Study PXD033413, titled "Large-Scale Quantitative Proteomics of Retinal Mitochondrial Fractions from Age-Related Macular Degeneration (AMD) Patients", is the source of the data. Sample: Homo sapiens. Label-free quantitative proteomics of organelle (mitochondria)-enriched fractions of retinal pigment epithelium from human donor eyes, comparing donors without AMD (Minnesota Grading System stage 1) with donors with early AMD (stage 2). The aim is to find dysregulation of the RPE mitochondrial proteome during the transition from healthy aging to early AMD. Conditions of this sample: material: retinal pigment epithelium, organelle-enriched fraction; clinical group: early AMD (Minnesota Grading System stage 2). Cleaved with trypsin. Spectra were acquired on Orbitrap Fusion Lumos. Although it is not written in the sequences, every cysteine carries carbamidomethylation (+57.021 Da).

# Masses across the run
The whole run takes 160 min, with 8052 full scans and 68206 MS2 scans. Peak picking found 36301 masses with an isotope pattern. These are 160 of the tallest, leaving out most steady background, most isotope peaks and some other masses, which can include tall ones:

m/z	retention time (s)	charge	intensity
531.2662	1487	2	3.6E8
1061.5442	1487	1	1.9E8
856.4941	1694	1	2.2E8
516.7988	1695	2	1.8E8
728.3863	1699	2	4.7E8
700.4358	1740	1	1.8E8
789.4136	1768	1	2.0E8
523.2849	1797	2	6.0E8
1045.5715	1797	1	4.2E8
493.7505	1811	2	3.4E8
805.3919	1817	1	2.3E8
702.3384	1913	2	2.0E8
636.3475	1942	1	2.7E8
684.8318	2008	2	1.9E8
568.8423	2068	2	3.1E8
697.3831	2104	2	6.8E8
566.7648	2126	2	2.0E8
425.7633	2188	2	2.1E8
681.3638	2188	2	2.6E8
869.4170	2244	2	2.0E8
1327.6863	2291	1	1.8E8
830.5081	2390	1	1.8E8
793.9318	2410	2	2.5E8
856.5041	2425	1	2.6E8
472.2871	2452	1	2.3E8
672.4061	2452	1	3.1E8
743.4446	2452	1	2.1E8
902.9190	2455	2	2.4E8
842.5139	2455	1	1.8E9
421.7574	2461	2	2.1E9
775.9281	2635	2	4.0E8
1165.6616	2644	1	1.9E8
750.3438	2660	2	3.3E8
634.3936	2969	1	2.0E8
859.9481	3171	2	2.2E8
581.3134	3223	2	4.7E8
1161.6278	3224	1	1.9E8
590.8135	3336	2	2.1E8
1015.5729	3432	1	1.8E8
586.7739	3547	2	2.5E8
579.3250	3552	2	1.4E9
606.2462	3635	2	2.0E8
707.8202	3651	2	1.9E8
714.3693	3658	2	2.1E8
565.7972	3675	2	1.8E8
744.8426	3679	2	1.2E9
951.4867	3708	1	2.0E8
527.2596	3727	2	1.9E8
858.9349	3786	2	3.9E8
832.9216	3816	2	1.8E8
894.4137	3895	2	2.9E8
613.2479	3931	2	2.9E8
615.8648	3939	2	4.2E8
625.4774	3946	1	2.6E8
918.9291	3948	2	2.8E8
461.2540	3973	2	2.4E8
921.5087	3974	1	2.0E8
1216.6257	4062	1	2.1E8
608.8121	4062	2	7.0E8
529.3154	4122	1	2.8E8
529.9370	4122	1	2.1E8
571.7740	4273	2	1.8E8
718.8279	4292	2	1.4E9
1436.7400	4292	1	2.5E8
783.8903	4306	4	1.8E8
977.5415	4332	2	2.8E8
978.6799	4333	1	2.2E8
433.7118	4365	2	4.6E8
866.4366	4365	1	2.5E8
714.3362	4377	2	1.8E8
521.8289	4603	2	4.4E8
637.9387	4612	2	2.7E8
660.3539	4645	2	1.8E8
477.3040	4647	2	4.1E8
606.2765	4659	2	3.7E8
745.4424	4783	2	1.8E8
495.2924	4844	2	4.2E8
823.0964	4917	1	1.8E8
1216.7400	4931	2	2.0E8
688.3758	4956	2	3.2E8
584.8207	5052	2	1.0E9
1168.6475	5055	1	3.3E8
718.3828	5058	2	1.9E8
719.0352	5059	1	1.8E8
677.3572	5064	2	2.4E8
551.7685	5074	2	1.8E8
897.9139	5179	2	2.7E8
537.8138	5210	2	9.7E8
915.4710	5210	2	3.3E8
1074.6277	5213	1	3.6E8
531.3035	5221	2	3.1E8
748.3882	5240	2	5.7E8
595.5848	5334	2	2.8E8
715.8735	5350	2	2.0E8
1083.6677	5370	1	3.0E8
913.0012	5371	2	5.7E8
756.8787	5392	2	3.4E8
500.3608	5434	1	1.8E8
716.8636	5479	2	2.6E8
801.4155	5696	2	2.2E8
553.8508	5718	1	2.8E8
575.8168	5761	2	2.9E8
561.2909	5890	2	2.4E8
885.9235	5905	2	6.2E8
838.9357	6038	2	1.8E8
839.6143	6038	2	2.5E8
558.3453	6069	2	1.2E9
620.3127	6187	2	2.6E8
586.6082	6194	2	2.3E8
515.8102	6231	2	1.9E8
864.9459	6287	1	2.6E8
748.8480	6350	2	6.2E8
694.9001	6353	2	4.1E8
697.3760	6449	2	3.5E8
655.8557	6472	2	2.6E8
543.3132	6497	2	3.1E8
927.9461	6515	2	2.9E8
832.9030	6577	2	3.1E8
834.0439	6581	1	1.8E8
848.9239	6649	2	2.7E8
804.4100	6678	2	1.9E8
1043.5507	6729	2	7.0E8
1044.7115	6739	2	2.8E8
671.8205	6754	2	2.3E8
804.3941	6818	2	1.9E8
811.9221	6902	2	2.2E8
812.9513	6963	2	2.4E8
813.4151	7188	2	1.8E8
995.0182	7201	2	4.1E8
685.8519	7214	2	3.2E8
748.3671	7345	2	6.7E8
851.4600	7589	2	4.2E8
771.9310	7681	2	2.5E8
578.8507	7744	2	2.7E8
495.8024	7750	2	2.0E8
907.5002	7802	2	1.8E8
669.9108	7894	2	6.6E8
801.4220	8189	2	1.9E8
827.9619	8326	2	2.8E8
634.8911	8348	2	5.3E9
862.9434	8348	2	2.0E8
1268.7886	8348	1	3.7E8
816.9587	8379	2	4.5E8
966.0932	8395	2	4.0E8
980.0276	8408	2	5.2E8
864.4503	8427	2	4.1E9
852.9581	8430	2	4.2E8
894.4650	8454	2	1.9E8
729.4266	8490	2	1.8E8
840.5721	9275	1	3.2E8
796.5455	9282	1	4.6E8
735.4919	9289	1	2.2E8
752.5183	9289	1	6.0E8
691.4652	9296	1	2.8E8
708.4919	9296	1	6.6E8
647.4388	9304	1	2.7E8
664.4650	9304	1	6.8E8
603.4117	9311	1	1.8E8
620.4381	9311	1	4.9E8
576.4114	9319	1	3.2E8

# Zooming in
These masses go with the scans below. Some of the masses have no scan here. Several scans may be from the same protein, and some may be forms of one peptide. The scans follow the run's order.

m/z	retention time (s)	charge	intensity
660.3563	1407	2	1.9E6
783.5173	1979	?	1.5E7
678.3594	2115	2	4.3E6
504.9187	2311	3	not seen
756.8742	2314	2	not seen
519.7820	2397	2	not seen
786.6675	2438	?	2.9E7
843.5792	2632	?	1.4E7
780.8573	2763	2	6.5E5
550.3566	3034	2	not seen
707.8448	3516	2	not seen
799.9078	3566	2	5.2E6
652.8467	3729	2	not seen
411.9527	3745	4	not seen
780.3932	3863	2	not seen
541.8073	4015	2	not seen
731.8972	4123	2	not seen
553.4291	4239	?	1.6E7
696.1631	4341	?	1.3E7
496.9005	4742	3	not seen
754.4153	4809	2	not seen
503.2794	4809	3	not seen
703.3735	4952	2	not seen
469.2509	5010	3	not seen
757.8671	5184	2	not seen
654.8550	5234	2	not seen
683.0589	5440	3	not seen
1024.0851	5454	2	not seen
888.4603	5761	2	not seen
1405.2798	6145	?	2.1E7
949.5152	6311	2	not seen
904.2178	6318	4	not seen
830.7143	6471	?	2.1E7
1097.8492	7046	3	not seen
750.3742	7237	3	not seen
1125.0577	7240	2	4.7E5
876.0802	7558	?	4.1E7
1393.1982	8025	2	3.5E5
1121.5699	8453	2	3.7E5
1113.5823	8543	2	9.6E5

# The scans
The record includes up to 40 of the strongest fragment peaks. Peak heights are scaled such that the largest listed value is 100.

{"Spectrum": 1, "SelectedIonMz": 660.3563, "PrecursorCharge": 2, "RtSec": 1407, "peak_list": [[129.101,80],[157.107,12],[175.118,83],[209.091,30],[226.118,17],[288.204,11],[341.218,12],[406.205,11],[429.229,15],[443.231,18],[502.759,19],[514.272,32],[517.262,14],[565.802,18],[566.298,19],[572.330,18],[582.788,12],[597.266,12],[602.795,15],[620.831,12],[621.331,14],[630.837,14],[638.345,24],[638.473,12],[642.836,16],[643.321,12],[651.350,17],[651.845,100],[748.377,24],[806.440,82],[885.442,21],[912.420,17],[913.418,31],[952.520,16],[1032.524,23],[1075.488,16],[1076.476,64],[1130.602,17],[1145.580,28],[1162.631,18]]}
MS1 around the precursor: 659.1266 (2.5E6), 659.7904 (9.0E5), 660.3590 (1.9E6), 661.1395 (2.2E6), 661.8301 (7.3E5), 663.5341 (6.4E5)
Candidates, best first:
1. ATGQRPHHFLR (prob. 99%)
Protein: Tryptophan--tRNA ligase, cytoplasmic (WARS1, P23381)
Fragment matches: y1 175.118 | y2 288.204 | y4 572.330 | y6 806.440 | b5 514.272 | b7 748.377 | b8 885.442 | b8 2+ 443.231 | b9 1032.524 | b10 1145.580 | y1-H2O 157.107 | y9-NH3 1130.602 | y9-NH3 2+ 565.802 | parent-H2O 2+ 651.350 | parent-NH3 2+ 651.845

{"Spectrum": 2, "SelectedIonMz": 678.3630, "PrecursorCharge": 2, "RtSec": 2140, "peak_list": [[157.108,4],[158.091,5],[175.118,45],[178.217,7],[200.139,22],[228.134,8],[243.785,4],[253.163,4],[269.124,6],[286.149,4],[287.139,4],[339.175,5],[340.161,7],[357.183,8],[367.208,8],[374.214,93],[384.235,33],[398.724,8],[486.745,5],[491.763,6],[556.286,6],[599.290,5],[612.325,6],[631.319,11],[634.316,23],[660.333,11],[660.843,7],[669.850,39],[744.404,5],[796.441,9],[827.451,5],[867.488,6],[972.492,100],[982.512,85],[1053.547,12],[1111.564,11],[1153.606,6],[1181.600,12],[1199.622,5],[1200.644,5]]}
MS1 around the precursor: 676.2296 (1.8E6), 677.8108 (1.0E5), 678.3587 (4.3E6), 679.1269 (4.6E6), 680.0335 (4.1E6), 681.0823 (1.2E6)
Candidates, best first:
1. NLRPMLAADAQR (prob. 99%)
Protein: Integrin alpha-X (ITGAX, P20702)
Fragment matches: y1 175.118 | y3 374.214 | y6 631.319 | y7 744.404 | y9 972.492 | y9 2+ 486.745 | b2 228.134 | b3 384.235 | b5 612.325 | b7 796.441 | b7 2+ 398.724 | b8 867.488 | b9 982.512 | b9 2+ 491.763 | b10 1053.547 | b11 1181.600 | y1-H2O 157.108 | y1-NH3 158.091 | y2-NH3 286.149 | y3-NH3 357.183 | y10-NH3 1111.564 | y10-NH3 2+ 556.286 | b3-NH3 367.208 | a2 200.139 | a11 1153.606 | parent-NH3 2+ 669.850

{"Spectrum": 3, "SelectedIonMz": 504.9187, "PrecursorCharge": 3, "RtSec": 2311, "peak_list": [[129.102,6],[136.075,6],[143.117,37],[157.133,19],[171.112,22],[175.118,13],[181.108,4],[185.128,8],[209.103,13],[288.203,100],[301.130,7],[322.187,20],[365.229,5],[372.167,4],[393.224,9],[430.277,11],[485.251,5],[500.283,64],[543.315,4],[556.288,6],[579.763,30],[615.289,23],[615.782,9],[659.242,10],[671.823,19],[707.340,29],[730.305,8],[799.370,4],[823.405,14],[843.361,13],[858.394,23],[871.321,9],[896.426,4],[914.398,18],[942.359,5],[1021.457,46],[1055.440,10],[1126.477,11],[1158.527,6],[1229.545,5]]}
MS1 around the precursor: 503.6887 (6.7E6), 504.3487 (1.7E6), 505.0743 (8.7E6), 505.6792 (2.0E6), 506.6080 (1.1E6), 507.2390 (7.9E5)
Candidates, best first:
1. VAIAHYQDDPDLR (prob. 99%)
Protein: Tetraspanin-10 (TSPAN10, Q9H1Z9)
Fragment matches: y1 175.118 | y2 288.203 | y4 500.283 | y7 858.394 | y8 1021.457 | y9 1158.527 | y9 2+ 579.763 | y10 1229.545 | y11 2+ 671.823 | y12 2+ 707.340 | b2 171.112 | a2 143.117 | int AI-CO 157.133 | int AH-CO 181.108 | int AI 185.128 | int AH 209.103 | int HY 301.130 | int IAH 322.187 | int AHY 372.167 | int AIAH 393.224 | int IAHY 485.251 | imm. Y 136.075

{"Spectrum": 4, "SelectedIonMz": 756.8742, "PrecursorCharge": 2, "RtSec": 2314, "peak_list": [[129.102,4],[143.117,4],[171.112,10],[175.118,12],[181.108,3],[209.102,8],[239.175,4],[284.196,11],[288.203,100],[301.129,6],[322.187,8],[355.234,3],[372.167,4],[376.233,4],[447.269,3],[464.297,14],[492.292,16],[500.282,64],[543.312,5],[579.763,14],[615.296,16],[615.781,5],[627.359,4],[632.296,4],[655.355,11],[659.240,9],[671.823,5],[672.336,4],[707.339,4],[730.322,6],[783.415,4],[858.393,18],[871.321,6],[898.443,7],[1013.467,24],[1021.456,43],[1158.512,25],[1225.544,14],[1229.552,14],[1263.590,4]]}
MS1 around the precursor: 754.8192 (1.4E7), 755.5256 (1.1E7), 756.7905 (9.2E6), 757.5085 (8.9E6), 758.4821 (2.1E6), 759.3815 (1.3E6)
The same neutral mass as scan 3, at another charge and at about the same time. The peaks in common include that scan's y4, y7, y8, y9, y9 2+, y10, y11 2+ and y12 2+.
Candidates, best first:
1. VAIAHYQDDPDLR (prob. 99%)
Protein: Tetraspanin-10 (TSPAN10, Q9H1Z9)
Fragment matches: y1 175.118 | y2 288.203 | y4 500.282 | y7 858.393 | y8 1021.456 | y9 1158.512 | y9 2+ 579.763 | y10 1229.552 | y11 2+ 671.823 | y12 2+ 707.339 | b2 171.112 | b3 284.196 | b4 355.234 | b5 492.292 | b6 655.355 | b7 783.415 | b8 898.443 | b9 1013.467 | b11 1225.544 | a2 143.117 | a5 464.297 | a6 627.359 | int AH-CO 181.108 | int AH 209.102 | int HY 301.129 | int IAH 322.187 | int AHY 372.167

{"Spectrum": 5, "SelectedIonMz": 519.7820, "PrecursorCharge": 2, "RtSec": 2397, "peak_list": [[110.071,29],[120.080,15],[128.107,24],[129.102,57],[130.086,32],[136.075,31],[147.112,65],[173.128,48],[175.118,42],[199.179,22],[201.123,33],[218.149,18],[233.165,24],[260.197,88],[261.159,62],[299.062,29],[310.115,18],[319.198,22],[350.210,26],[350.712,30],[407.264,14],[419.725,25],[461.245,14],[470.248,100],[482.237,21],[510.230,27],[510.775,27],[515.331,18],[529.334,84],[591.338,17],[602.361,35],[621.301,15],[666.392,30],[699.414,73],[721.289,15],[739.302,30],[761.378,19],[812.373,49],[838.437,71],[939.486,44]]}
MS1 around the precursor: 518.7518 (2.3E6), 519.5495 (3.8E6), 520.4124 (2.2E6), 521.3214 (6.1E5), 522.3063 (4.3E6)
Candidates, best first:
1. VTGDHPITAK (prob. 99%)
Protein: Sodium/potassium-transporting ATPase subunit alpha-1 (ATP1A1, P05023) (or a close relative)
Fragment matches: y1 147.112 | y2 218.149 | y3 319.198 | y5 529.334 | y6 666.392 | y8 838.437 | y8 2+ 419.725 | y9 939.486 | y9 2+ 470.248 | b2 201.123 | b5 510.230 | y1-H2O 129.102 | y1-NH3 130.086 | y9-H2O 2+ 461.245 | a2 173.128 | a5 482.237 | parent-H2O 2+ 510.775 | int GDH 310.115 | imm. H 110.071

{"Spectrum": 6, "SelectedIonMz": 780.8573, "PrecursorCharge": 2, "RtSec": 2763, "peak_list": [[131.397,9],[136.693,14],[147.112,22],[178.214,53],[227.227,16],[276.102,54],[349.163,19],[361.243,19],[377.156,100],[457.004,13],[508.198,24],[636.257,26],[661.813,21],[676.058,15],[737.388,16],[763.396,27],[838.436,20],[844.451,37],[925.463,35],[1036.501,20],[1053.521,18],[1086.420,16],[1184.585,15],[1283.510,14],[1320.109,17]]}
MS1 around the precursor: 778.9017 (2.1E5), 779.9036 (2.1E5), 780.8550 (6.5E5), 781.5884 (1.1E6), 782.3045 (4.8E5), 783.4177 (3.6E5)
Candidates, best first:
1. (-17.03)-QQHMQSTFDNTIK (prob. 99%)
Protein: UDP-glucuronosyltransferase 3A2 (UGT3A2, Q3SY77)
Fragment matches: y1 147.112 | y3 361.243 | y6 737.388 | y7 838.436 | y8 925.463 | y9 1053.521 | y10 1184.585 | b3 377.156 | b4 508.198 | b5 636.257 | b9 1086.420 | y9-NH3 1036.501 | b11-H2O 1283.510 | a3 349.163

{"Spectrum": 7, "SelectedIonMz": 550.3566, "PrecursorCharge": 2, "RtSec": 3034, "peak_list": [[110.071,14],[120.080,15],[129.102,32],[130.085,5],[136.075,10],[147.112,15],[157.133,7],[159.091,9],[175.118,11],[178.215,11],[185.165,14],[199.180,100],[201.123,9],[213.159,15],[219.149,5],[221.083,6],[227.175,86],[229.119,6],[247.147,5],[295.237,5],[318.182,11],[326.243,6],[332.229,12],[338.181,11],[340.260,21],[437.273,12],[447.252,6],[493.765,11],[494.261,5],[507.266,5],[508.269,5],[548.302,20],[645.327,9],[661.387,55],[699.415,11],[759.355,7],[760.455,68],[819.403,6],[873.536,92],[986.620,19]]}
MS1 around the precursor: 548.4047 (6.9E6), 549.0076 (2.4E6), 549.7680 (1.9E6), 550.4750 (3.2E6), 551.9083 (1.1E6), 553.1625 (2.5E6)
Candidates, best first:
1. ILIVITDGKK (prob. 99%)
Protein: Integrin alpha-X (ITGAX, P20702)
Fragment matches: y1 147.112 | y3 332.229 | y4 447.252 | y5 548.302 | y6 661.387 | y7 760.455 | y8 873.536 | y8 2+ 437.273 | y9 986.620 | b2 227.175 | b3 340.260 | y1-H2O 129.102 | y1-NH3 130.085 | a2 199.180 | int IV-CO 185.165 | int IV 213.159 | int LIV 326.243

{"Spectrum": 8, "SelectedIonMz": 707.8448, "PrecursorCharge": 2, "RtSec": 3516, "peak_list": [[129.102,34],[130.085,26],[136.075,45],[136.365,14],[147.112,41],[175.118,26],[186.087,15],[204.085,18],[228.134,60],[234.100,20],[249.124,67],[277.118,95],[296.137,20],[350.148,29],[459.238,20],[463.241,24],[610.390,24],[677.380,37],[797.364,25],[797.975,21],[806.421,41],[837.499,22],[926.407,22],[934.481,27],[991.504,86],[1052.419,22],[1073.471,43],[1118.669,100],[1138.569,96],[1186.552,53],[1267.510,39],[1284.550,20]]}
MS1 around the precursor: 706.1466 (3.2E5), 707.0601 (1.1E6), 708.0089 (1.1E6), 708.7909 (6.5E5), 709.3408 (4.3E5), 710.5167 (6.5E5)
Candidates, best first:
1. FEFGQETSQTLK (prob. 99%)
Protein: Gliomedin (GLDN, Q6ZMI3)
Fragment matches: y1 147.112 | y6 677.380 | y7 806.421 | y8 934.481 | y9 991.504 | y10 1138.569 | b2 277.118 | y1-H2O 129.102 | y1-NH3 130.085 | a2 249.124 | int GQ 186.087

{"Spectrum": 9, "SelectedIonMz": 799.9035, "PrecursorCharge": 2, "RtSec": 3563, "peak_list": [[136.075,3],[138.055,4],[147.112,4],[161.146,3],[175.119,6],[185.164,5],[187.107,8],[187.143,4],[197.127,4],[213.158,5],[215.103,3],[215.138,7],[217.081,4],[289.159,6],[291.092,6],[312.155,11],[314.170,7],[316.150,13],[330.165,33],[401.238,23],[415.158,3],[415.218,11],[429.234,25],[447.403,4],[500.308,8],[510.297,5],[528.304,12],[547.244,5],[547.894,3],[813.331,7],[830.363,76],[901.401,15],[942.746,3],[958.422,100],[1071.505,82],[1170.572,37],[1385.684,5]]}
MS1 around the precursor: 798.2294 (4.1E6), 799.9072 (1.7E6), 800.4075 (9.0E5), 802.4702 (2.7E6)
Candidates, best first:
1. LTDVVIGAPGEEENR (prob. 99%)
Protein: Integrin alpha-X (ITGAX, P20702)
Fragment matches: y1 175.119 | y2 289.159 | y4 547.244 | y7 830.363 | y8 901.401 | y9 958.422 | y10 1071.505 | y11 1170.572 | b2 215.138 | b3 330.165 | b4 429.234 | b5 528.304 | y7-NH3 813.331 | b2-H2O 197.127 | b3-H2O 312.155 | a2 187.143 | a4 401.238 | a5 500.308 | int VI-CO 185.164 | int DV-CO 187.107 | int VI 213.158 | int DV 215.103 | int TD 217.081 | int DVV 314.170 | int TDV 316.150 | int TDVV 415.218

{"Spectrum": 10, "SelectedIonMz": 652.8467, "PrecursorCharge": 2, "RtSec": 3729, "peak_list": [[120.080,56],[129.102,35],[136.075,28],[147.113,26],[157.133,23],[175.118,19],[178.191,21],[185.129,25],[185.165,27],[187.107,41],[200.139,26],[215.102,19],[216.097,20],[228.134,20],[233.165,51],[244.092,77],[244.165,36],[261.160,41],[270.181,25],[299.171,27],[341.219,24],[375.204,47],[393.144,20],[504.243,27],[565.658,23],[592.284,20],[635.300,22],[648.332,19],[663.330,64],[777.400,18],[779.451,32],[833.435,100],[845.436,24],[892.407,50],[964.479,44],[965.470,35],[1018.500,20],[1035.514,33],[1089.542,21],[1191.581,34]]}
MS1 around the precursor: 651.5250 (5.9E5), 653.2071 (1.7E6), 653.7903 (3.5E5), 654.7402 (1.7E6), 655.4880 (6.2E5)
Candidates, best first:
1. IGVAMGIAGSDVSK (prob. 99%)
Protein: Sodium/potassium-transporting ATPase subunit alpha-1 (ATP1A1, P05023) (or a close relative)
Fragment matches: y1 147.113 | y7 663.330 | y9 833.435 | y10 964.479 | y11 1035.514 | b3 270.181 | b4 341.219 | y1-H2O 129.102 | int AGS 216.097 | int GVA 228.134 | int GIAG 299.171

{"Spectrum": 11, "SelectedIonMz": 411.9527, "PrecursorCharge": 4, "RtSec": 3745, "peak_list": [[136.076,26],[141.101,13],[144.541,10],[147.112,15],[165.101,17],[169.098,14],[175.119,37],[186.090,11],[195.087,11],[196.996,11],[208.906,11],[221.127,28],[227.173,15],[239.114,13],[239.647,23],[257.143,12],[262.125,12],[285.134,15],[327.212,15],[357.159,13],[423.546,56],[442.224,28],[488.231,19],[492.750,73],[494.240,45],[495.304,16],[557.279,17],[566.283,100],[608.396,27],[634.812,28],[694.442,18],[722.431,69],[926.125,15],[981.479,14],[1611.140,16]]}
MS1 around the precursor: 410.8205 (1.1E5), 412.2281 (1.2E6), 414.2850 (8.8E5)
Candidates, best first:
1. FQTHFTFEEFRR (prob. 99%)
Protein: Integrin alpha-X (ITGAX, P20702)
Fragment matches: y1 175.119 | y3 2+ 239.647 | y6 2+ 442.224 | y7 2+ 492.750 | y8 2+ 566.283 | y9 2+ 634.812 | y9 3+ 423.546 | y8-H2O 2+ 557.279 | int TH 239.114 | int HF 285.134

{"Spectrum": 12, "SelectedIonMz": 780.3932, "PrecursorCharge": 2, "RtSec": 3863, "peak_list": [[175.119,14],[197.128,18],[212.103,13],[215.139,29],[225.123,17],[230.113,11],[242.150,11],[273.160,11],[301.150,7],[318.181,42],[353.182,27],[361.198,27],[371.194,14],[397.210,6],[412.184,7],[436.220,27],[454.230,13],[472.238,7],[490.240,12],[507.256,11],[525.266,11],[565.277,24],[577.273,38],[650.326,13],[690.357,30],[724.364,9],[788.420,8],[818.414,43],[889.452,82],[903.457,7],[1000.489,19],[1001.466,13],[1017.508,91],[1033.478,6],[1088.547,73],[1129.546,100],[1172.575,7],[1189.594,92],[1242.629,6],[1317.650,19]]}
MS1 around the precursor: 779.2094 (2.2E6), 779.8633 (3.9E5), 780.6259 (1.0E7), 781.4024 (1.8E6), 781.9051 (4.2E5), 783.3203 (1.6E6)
Candidates, best first:
1. ELQTAQAQLSEWR (prob. 99%)
Protein: Myosin-14 (MYH14, Q7Z406)
Fragment matches: y1 175.119 | y2 361.198 | y3 490.240 | y4 577.273 | y5 690.357 | y6 818.414 | y7 889.452 | y8 1017.508 | y9 1088.547 | y10 1189.594 | y11 1317.650 | b3 371.194 | b4 472.238 | y7-H2O 2+ 436.220 | y8-NH3 1000.489 | y10-NH3 1172.575 | y11-H2O 2+ 650.326 | b2-H2O 225.123 | b3-H2O 353.182 | b4-H2O 454.230 | b5-H2O 525.266 | b7-H2O 724.364 | a2 215.139 | int QT-H2O 212.103 | int QT 230.113 | int LQ 242.150 | int QTA 301.150
Likely co-fragmented peptide: GLFLPEDENLREK, 2+, precursor 780.41. Ions: b3 318.181 | y6 788.420 | y7 903.457 | y9 1129.546 | y10 1242.629

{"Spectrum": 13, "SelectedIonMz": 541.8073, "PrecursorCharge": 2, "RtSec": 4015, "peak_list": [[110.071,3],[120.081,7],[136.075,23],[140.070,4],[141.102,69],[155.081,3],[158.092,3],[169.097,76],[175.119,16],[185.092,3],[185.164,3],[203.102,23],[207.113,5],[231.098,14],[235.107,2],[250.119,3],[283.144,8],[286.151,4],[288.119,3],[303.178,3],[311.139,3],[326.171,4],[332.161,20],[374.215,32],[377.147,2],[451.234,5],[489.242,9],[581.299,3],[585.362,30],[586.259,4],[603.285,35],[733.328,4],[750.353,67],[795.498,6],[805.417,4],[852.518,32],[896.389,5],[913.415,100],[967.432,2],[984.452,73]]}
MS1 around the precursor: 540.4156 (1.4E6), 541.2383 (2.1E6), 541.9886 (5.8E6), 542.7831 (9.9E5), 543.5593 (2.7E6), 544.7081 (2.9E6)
Candidates, best first:
1. TEGPIPEVLK (prob. 45%)
Protein: Cathepsin D (CTSD, P07339), if the peptide is right
Fragment matches: y5 585.362 | y7 795.498 | y8 852.518 | b2 231.098 | b3 288.119 | b8-H2O 805.417 | a2 203.102

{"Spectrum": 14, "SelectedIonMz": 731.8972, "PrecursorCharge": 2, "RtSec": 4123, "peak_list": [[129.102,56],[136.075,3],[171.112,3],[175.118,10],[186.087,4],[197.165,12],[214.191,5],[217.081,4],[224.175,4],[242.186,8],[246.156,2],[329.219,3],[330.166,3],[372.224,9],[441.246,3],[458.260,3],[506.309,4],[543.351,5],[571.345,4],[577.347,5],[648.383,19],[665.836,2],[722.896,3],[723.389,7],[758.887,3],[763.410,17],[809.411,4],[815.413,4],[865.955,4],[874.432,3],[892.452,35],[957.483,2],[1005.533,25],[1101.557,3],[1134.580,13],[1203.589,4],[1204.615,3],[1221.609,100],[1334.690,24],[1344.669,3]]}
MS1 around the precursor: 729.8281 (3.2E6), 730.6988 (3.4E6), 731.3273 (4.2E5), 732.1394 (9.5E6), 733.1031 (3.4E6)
Candidates, best first:
1. KISEIEDAAFLAR (prob. 99%)
Protein: Erlin-2 (ERLIN2, O94905)
Fragment matches: y1 175.118 | y2 246.156 | y4 506.309 | y5 577.347 | y6 648.383 | y7 763.410 | y8 892.452 | y9 1005.533 | y10 1134.580 | y11 1221.609 | y12 1334.690 | b2 242.186 | b3 329.219 | b4 458.260 | b5 571.345 | b7 815.413 | b9 957.483 | y8-H2O 874.432 | y11-H2O 1203.589 | b2-H2O 224.175 | a2 214.191 | a5 543.351 | parent-H2O 2+ 722.896 | parent-NH3 2+ 723.389 | int SE 217.081 | int ISE 330.166

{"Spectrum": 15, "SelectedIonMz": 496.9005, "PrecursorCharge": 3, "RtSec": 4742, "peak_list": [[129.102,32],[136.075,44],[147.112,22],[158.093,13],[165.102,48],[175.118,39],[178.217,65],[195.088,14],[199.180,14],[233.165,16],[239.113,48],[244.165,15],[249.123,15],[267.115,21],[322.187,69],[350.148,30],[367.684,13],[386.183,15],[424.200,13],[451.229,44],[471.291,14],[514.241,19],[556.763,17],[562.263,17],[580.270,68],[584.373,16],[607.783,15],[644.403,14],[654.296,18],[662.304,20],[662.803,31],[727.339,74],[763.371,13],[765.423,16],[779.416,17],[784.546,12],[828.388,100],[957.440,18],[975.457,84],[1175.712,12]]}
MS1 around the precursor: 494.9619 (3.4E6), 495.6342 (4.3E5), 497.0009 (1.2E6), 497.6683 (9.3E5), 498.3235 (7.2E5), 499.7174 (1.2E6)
Candidates, best first:
1. FQTHFTFEEFR (prob. 99%)
Protein: Integrin alpha-X (ITGAX, P20702)
Fragment matches: y1 175.118 | y2 322.187 | y3 451.229 | y4 580.270 | y5 727.339 | y6 828.388 | y7 975.457 | y8 2+ 556.763 | b4 514.241 | y1-NH3 158.093 | y4-H2O 562.263 | y7-H2O 957.440 | y10-H2O 2+ 662.304 | y10-NH3 2+ 662.803 | int TH 239.113 | int FT 249.123 | int THF 386.183

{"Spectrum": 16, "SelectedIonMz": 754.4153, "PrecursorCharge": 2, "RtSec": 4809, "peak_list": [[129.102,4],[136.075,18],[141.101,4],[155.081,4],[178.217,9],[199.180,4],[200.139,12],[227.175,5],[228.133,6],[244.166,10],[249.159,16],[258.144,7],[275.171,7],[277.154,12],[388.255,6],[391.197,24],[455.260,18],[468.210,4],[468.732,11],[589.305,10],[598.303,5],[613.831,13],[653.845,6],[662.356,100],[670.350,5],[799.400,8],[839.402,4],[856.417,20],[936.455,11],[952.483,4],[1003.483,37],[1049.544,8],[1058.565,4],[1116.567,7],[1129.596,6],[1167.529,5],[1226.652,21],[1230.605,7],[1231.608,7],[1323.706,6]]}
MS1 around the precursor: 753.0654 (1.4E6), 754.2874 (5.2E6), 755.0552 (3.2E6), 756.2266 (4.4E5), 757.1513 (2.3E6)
Candidates, best first:
1. IAPPASDFLAHIQK (prob. 99%)
Protein: Integrin alpha-X (ITGAX, P20702)
Fragment matches: y2 275.171 | y3 388.255 | y9 1058.565 | y10 1129.596 | y11 1226.652 | y11 2+ 613.831 | y12 1323.706 | y12 2+ 662.356 | b8 799.400 | y1-H2O 129.102 | y2-NH3 258.144 | y12-NH3 2+ 653.845 | int PPASD 468.210
Likely co-fragmented peptide: YLNIFGESQPNPK, 2+, precursor 753.88. Ions: y2 244.166 | b2 277.154 | b3 391.197 | y4 455.260 | y6 670.350 | y8 856.417 | y9 1003.483 | y10 1116.567 | y11 1230.605

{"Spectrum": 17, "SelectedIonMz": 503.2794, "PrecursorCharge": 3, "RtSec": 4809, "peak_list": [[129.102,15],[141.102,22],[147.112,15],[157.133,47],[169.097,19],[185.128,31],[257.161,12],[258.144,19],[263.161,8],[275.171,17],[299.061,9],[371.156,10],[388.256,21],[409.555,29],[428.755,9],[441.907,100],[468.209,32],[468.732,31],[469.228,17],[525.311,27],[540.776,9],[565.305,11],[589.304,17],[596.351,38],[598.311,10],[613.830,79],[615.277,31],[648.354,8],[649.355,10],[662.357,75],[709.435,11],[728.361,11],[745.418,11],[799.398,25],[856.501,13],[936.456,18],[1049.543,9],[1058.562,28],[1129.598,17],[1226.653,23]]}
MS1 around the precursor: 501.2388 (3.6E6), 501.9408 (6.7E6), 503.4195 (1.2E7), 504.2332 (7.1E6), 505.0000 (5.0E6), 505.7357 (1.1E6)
The same neutral mass as scan 16, at another charge and at about the same time. The peaks in common include scan 16's b8, y2, y3, y9, y10, y11, y11 2+ and y12 2+.
Candidates, best first:
1. IAPPASDFLAHIQK (prob. 99%)
Protein: Integrin alpha-X (ITGAX, P20702)
Fragment matches: y1 147.112 | y2 275.171 | y3 388.256 | y4 525.311 | y4 2+ 263.161 | y5 596.351 | y6 709.435 | y7 856.501 | y7 2+ 428.755 | y9 1058.562 | y10 1129.598 | y10 2+ 565.305 | y11 1226.653 | y11 2+ 613.830 | y11 3+ 409.555 | y12 2+ 662.357 | y12 3+ 441.907 | b2 185.128 | b8 799.398 | y1-H2O 129.102 | y2-H2O 257.161 | y2-NH3 258.144 | a2 157.133 | int AP-CO 141.102 | int AP 169.097 | int PASD 371.156 | int PPASD 468.209 | int PPASDF 615.277

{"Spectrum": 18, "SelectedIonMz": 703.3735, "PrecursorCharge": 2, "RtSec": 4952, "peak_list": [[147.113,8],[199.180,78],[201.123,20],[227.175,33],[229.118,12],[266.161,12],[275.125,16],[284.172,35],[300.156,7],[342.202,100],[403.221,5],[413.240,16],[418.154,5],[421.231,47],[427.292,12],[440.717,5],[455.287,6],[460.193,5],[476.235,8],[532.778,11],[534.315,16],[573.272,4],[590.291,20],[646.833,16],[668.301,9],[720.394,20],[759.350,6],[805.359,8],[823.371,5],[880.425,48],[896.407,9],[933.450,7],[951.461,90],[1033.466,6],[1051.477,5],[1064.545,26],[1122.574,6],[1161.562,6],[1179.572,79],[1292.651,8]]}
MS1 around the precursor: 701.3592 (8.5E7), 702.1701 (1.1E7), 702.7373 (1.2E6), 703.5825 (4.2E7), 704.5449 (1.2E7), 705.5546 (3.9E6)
Candidates, best first:
1. LLDIACWIHHK (prob. 99%)
Protein: Cathepsin D (CTSD, P07339)
Fragment matches: y1 147.113 | y2 284.172 | y3 421.231 | y4 534.315 | y5 720.394 | y6 880.425 | y6 2+ 440.717 | y7 951.461 | y7 2+ 476.235 | y8 1064.545 | y8 2+ 532.778 | y9 1179.572 | y9 2+ 590.291 | y10 1292.651 | y10 2+ 646.833 | b2 227.175 | b3 342.202 | b4 455.287 | b9 1122.574 | y2-H2O 266.161 | y3-H2O 403.221 | y9-H2O 1161.562 | a2 199.180 | a4 427.292 | int LD-CO 201.123 | int LD 229.118 | int HH 275.125 | int DIA 300.156 | int LDIA 413.240 | int ACW 418.154

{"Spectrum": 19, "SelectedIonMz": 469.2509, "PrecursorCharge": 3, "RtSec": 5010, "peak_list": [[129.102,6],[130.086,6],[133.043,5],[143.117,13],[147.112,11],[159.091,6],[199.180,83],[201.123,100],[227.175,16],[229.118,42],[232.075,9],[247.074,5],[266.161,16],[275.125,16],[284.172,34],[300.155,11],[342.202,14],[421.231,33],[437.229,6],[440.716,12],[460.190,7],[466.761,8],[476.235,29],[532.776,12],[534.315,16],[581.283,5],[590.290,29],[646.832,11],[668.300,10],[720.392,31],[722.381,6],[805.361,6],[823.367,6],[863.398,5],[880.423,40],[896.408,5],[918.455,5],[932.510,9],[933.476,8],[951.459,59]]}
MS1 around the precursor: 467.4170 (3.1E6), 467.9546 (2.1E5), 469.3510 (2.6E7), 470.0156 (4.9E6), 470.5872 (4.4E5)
The same neutral mass as scan 18, at another charge. Shared peaks include scan 18's y5, y6, y6 2+, y7, y7 2+, y8 2+, y9 2+ and y10 2+.
Candidates, best first:
1. LLDIACWIHHK (prob. 99%)
Protein: Cathepsin D (CTSD, P07339)
Fragment matches: y1 147.112 | y2 284.172 | y3 421.231 | y4 534.315 | y5 720.392 | y6 880.423 | y6 2+ 440.716 | y7 951.459 | y7 2+ 476.235 | y8 2+ 532.776 | y9 2+ 590.290 | y10 2+ 646.832 | b2 227.175 | b3 342.202 | y1-H2O 129.102 | y1-NH3 130.086 | y2-H2O 266.161 | y6-NH3 863.398 | y9-H2O 2+ 581.283 | a2 199.180 | int LD-CO 201.123 | int LD 229.118 | int AC 232.075 | int HH 275.125 | int DIA 300.155 | int WIH 437.229 | imm. C(cam) 133.043 | imm. W 159.091

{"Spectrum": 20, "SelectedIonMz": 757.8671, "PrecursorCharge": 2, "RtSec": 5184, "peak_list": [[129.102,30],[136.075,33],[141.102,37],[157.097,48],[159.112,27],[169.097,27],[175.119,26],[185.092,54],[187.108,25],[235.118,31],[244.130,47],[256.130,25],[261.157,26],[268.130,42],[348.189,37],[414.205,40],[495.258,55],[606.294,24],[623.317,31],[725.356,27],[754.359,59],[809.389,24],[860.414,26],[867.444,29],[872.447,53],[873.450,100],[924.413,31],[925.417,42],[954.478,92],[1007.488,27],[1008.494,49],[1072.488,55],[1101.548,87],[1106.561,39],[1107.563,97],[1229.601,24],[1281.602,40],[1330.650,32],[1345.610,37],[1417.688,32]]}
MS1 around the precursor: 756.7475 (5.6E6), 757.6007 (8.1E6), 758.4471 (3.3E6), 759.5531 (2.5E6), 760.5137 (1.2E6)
Candidates, best first:
1. PSTQFSLMQFSNK (prob. 99%)
Protein: Integrin alpha-X (ITGAX, P20702)
Fragment matches: y2 261.157 | y3 348.189 | y4 495.258 | y5 623.317 | y6 754.359 | y7 867.444 | y8 954.478 | y9 1101.548 | y10 1229.601 | y11 1330.650 | y12 1417.688 | b2 185.092 | b4 414.205 | y1-H2O 129.102 | y2-NH3 244.130 | y5-NH3 606.294 | b3-H2O 268.130 | a2 157.097

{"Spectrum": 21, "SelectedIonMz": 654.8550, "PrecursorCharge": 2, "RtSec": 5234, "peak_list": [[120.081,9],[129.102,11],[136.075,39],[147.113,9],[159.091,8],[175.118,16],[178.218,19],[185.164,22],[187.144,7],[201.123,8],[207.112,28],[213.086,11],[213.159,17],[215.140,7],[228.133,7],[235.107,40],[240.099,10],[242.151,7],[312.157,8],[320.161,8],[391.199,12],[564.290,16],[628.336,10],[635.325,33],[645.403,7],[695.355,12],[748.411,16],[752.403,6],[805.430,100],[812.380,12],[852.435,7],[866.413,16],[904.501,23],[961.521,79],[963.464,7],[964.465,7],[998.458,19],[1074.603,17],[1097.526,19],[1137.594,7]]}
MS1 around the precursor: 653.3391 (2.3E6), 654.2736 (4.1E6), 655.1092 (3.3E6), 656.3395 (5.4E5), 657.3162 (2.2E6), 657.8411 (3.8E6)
Candidates, best first:
1. YAIGVGLAFQNR (prob. 99%)
Protein: Integrin alpha-X (ITGAX, P20702)
Fragment matches: y1 175.118 | y4 564.290 | y5 635.325 | y6 748.411 | y7 805.430 | y8 904.501 | y9 961.521 | y10 1074.603 | b2 235.107 | a2 207.112 | int AIG 242.151 | imm. F 120.081 | imm. Y 136.075

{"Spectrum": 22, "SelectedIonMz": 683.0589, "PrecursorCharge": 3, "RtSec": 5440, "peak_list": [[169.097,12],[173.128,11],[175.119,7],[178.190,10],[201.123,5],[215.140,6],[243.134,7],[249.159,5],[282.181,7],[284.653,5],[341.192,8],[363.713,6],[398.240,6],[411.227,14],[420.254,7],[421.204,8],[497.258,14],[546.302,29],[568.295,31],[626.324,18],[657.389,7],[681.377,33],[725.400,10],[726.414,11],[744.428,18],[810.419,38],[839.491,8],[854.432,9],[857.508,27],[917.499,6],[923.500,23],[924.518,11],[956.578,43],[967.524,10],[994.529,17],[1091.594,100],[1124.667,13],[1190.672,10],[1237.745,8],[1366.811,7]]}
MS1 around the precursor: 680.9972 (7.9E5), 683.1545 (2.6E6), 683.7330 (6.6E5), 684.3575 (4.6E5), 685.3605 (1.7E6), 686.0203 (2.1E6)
Candidates, best first:
1. KISSIQSIVPALEIANAHR (prob. 99%)
Protein: 60 kDa heat shock protein, mitochondrial (HSPD1, P10809)
Fragment matches: y1 175.119 | y4 497.258 | y5 568.295 | y5 2+ 284.653 | y6 681.377 | y6 2+ 341.192 | y7 810.419 | y8 923.500 | y10 1091.594 | y10 2+ 546.302 | y11 1190.672 | b6 657.389 | b7 744.428 | b8 857.508 | b9 956.578 | b11 1124.667 | b12 1237.745 | b4-H2O 398.240 | b7-H2O 726.414 | b7-H2O 2+ 363.713 | b8-H2O 839.491 | b8-H2O 2+ 420.254 | int PA 169.097 | int IS-CO 173.128 | int IS 201.123 | int LE-CO 215.140 | int LE 243.134 | int PAL 282.181 | int PALE 411.227

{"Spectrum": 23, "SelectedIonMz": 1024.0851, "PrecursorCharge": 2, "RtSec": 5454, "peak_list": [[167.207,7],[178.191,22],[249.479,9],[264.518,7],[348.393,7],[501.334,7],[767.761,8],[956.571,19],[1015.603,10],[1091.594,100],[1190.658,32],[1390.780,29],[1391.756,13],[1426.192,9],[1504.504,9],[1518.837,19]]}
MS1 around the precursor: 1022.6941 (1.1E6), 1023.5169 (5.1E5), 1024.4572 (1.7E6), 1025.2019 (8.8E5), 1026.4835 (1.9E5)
Same neutral mass as scan 22, in a different charge state and at about the same time. The peaks in common include that scan's b9, y10 and y11.
Candidates, best first:
1. KISSIQSIVPALEIANAHR (prob. 60%)
Protein: 60 kDa heat shock protein, mitochondrial (HSPD1, P10809), if the peptide is right
Fragment matches: y10 1091.594 | y11 1190.658 | y13 1390.780 | y14 1518.837 | b9 956.571

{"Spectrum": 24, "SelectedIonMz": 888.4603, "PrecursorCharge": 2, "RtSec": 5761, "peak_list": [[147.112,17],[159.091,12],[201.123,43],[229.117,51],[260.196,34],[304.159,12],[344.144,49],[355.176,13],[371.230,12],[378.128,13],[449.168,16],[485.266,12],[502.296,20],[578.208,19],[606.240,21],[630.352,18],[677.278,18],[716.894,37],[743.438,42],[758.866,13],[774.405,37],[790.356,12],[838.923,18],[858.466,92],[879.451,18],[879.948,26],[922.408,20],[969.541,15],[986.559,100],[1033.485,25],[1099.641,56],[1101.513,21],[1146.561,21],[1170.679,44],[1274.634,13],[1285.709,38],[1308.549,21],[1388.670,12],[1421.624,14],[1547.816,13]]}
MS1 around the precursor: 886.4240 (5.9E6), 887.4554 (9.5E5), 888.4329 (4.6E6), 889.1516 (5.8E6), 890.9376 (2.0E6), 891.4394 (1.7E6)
Candidates, best first:
1. VEDFDALKDIQNQLK (prob. 99%)
Protein: Integrin alpha-X (ITGAX, P20702)
Fragment matches: y1 147.112 | y2 260.196 | y4 502.296 | y5 630.352 | y6 743.438 | y7 858.466 | y8 986.559 | y9 1099.641 | y10 1170.679 | y11 1285.709 | y12 2+ 716.894 | y13 1547.816 | y13 2+ 774.405 | y14 2+ 838.923 | b2 229.117 | b3 344.144 | b5 606.240 | b6 677.278 | b7 790.356 | b9 1033.485 | b10 1146.561 | b11 1274.634 | b12 1388.670 | b13 2+ 758.866 | y3-NH3 371.230 | y4-NH3 485.266 | y8-NH3 969.541 | a2 201.123 | parent-H2O 2+ 879.451 | parent-NH3 2+ 879.948 | int DFD 378.128 | int DFDA 449.168

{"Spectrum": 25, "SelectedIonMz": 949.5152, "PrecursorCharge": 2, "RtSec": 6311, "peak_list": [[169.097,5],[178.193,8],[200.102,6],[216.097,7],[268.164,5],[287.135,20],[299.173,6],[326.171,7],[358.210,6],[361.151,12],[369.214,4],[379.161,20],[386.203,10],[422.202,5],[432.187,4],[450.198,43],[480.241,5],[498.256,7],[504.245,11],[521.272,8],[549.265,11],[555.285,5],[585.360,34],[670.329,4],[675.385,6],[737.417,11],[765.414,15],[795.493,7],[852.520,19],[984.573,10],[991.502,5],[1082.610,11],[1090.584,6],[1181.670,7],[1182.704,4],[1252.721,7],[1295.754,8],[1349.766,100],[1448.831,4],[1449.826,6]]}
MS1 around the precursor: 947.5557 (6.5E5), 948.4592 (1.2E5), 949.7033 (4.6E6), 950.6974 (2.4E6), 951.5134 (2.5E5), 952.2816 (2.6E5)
Candidates, best first:
1. YSQAVPAVTEGPIPEVLK (prob. 99%)
Protein: Cathepsin D (CTSD, P07339)
Fragment matches: y5 585.360 | y7 795.493 | y8 852.520 | y10 1082.610 | y11 1181.670 | y12 1252.721 | y13 1349.766 | y13 2+ 675.385 | y14 1448.831 | b3 379.161 | b4 450.198 | b5 549.265 | b3-H2O 361.151 | b4-H2O 432.187 | a4 422.202 | a5 521.272 | int PA 169.097 | int QA 200.102 | int SQ 216.097 | int AVP 268.164 | int SQA 287.135 | int QAV 299.173 | int PEV 326.171 | int PAVT 369.214 | int SQAV 386.203 | int PAVTE 498.256 | y14 isotope 1449.826

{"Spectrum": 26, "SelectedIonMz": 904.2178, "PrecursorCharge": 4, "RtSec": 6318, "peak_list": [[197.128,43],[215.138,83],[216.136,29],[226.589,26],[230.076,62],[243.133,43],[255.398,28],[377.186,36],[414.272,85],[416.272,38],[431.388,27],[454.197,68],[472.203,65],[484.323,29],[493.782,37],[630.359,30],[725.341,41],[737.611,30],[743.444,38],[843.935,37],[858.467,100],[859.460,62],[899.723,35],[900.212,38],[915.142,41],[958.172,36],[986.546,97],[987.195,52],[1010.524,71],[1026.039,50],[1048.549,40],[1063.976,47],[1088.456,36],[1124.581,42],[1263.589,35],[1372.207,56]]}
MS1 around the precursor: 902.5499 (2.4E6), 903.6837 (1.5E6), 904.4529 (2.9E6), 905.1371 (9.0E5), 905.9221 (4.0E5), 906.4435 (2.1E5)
Candidates, best first:
1. ELNDIASKPSQEHIFKVEDFDALKDIQNQLK via the M+1 peak (prob. 90%)
Protein: Integrin alpha-X (ITGAX, P20702)
Fragment matches: y5 630.359 | y6 743.444 | y7 858.467 | y8 986.546 | y8 2+ 493.782 | y17 2+ 1026.039 | b2 243.133 | b4 472.203 | b13 2+ 725.341 | b4-H2O 454.197 | a2 215.138 | parent-NH3 4+ 899.723 | int SK 216.136 | int ND 230.076

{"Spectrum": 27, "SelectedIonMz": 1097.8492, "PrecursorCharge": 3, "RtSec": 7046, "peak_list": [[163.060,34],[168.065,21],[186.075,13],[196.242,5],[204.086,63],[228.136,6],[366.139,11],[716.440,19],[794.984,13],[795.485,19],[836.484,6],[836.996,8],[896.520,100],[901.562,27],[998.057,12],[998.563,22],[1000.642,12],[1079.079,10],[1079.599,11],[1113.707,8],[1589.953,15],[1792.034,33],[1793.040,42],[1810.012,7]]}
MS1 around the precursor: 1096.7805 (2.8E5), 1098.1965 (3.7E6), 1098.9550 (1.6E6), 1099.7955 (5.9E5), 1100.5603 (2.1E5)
Candidates, best first:
1. LN(+1702.58)FTLVGKPLLAFR (prob. 90%)
Protein: Integrin alpha-X (ITGAX, P20702)
Fragment matches: y6 716.440 | y8 901.562 | y9 1000.642 | y10 1113.707 | b2 228.136 | HexNAc-2H2O 168.065 | HexNAc-H2O 186.075 | HexNAc 204.086 | HexHexNAc 366.139 | Y0 2+ 794.984 | Y1 2+ 896.520 | Y2 2+ 998.057 | Y3 2+ 1079.079 | Y1 1792.034 | Y0 2+ isotope 795.485 | Y2 2+ isotope 998.563 | Y1 isotope 1793.040

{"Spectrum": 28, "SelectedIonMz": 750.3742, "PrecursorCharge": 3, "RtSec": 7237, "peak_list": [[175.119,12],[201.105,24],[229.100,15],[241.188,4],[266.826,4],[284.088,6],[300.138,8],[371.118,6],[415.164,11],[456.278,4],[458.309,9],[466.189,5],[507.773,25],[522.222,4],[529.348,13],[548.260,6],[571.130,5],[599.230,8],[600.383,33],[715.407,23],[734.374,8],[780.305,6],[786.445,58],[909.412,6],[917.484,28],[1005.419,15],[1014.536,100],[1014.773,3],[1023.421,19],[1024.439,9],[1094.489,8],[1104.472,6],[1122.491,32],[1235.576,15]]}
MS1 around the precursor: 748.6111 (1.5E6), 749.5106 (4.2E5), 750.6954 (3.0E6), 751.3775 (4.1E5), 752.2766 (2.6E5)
Candidates, best first:
1. EGDSLDYKDVIPMADAAGIIR (prob. 99%)
Protein: Integrin alpha-X (ITGAX, P20702)
Fragment matches: y1 175.119 | y4 458.309 | y5 529.348 | y6 600.383 | y7 715.407 | y8 786.445 | y9 917.484 | y10 1014.536 | y10 2+ 507.773 | b7 780.305 | b9 1023.421 | b10 1122.491 | b11 1235.576 | b3-H2O 284.088 | b4-H2O 371.118 | b6-H2O 599.230 | b9-H2O 1005.419 | b10-H2O 1104.472 | int PM-CO 201.105 | int PM 229.100 | int PMA 300.138 | int PMAD 415.164 | int KDVI 456.278 | int DYKD 522.222

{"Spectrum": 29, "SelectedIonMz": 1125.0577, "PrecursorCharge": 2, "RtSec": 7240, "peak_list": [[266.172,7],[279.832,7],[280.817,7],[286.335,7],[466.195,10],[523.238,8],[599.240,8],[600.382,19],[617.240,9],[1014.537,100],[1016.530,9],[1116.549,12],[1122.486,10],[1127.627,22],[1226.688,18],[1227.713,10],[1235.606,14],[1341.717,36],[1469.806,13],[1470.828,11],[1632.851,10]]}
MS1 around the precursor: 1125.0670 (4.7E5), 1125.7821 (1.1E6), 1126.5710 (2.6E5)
Same neutral mass as scan 28, at another charge and at about the same time. The peaks in common include scan 28's b10, y6 and y10.
Candidates, best first:
1. EGDSLDYKDVIPMADAAGIIR (prob. 90%)
Protein: Integrin alpha-X (ITGAX, P20702)
Fragment matches: y6 600.382 | y10 1014.537 | y11 1127.627 | y12 1226.688 | y13 1341.717 | y14 1469.806 | b6 617.240 | b10 1122.486 | parent-NH3 2+ 1116.549

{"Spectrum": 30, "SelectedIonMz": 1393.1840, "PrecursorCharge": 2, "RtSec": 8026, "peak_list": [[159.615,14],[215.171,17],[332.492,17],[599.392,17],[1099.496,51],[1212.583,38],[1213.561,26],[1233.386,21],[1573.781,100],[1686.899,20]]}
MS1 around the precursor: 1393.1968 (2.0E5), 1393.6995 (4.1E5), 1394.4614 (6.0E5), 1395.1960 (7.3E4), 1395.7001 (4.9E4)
Candidates, best first:
1. AHCENFNLLLPSCVEDSVTPITLR (prob. 60%)
Protein: Integrin alpha-X (ITGAX, P20702), if the peptide is right
Fragment matches: y5 599.392 | y14 1573.781 | y15 1686.899 | b9 1099.496 | b10 1212.583

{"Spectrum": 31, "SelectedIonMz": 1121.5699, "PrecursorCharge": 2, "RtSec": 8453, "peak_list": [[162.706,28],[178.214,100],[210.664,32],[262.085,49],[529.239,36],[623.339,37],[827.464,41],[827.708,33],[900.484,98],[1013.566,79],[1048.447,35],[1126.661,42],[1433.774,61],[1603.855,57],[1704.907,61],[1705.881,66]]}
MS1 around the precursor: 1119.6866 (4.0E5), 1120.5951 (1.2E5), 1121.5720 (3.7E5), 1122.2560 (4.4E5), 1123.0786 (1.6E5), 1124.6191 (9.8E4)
Candidates, best first:
1. NM(+15.99)YLTGLCFLLGPTQLTQR (prob. 90%)
Protein: Integrin alpha-X (ITGAX, P20702)
Fragment matches: y8 900.484 | y9 1013.566 | y10 1126.661 | y12 1433.774 | y14 1603.855 | y15 1704.907 | b2 262.085

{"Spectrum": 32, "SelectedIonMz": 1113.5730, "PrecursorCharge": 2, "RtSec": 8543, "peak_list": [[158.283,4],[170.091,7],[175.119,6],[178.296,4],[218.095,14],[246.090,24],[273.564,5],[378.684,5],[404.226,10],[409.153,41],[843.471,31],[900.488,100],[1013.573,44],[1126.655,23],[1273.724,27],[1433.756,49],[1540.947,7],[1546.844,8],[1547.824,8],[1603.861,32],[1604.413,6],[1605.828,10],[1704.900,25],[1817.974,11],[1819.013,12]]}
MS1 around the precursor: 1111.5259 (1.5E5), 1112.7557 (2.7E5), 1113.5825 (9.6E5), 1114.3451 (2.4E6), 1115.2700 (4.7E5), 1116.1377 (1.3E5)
Compared with scan 31, this peptide measures about 15.99 Da lighter. The peaks in common include that scan's y8, y9, y10, y12, y14 and y15. Moved by the same mass: that scan's b2 to 246.090.
Candidates, best first:
1. NMYLTGLCFLLGPTQLTQR (prob. 99%)
Protein: Integrin alpha-X (ITGAX, P20702)
Fragment matches: y1 175.119 | y3 404.226 | y7 843.471 | y8 900.488 | y9 1013.573 | y10 1126.655 | y11 1273.724 | y12 1433.756 | y13 1546.844 | y14 1603.861 | y15 1704.900 | y16 1817.974 | b2 246.090 | b3 409.153 | a2 218.095

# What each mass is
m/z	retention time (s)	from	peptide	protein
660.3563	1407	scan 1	ATGQRPHHFLR	WARS1
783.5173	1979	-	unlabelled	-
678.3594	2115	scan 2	NLRPMLAADAQR	ITGAX
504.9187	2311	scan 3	VAIAHYQDDPDLR	TSPAN10
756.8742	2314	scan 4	VAIAHYQDDPDLR	TSPAN10
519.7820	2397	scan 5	VTGDHPITAK	ATP1A1 (or a close relative)
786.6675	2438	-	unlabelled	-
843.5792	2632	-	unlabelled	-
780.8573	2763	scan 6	(-17.03)-QQHMQSTFDNTIK	UGT3A2
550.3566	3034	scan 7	ILIVITDGKK	ITGAX
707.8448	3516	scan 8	FEFGQETSQTLK	GLDN
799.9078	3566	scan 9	LTDVVIGAPGEEENR	ITGAX
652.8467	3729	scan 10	IGVAMGIAGSDVSK	ATP1A1 (or a close relative)
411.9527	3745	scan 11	FQTHFTFEEFRR	ITGAX
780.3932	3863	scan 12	ELQTAQAQLSEWR	MYH14
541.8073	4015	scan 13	TEGPIPEVLK (only a guess)	CTSD, if the peptide is right
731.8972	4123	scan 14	KISEIEDAAFLAR	ERLIN2
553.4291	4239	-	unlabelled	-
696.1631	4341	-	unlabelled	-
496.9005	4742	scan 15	FQTHFTFEEFR	ITGAX
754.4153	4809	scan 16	IAPPASDFLAHIQK	ITGAX
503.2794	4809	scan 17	IAPPASDFLAHIQK	ITGAX
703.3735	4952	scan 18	LLDIACWIHHK	CTSD
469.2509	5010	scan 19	LLDIACWIHHK	CTSD
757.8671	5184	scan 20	PSTQFSLMQFSNK	ITGAX
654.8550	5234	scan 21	YAIGVGLAFQNR	ITGAX
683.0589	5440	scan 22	KISSIQSIVPALEIANAHR	HSPD1
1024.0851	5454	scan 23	KISSIQSIVPALEIANAHR (uncertain)	HSPD1, if the peptide is right
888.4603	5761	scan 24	VEDFDALKDIQNQLK	ITGAX
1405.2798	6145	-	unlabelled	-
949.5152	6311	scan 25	YSQAVPAVTEGPIPEVLK	CTSD
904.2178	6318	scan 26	ELNDIASKPSQEHIFKVEDFDALKDIQNQLK via the M+1 peak	ITGAX
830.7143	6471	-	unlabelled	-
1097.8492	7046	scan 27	LN(+1702.58)FTLVGKPLLAFR	ITGAX
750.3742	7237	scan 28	EGDSLDYKDVIPMADAAGIIR	ITGAX
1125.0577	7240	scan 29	EGDSLDYKDVIPMADAAGIIR	ITGAX
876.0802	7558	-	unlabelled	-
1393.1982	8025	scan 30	AHCENFNLLLPSCVEDSVTPITLR (uncertain)	ITGAX, if the peptide is right
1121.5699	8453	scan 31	NM(+15.99)YLTGLCFLLGPTQLTQR	ITGAX
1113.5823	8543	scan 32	NMYLTGLCFLLGPTQLTQR	ITGAX

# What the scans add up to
- Scans 2, 7, 9, 11, 15, 16, 17, 20, 21, 24, 26, 27, 28, 29, 31 and 32: 13 peptides of Integrin alpha-X (ITGAX, P20702). These scans cover residues 119-137, 184-208, 253-295, 300-330, 536-550, 734-759 and 1003-1016 of its 1163 residues. Scan 30 may belong here too.
- Scans 5 and 10: 2 peptides of Sodium/potassium-transporting ATPase subunit alpha-1 (ATP1A1, P05023). These scans cover residues 616-625 and 730-743 of its 1023 residues. Each could also come from a close relative.
- Scans 18, 19 and 25: 2 peptides of Cathepsin D (CTSD, P07339). These scans cover residues 55-72 and 112-122 of its 412 residues. Scan 13 may belong here too.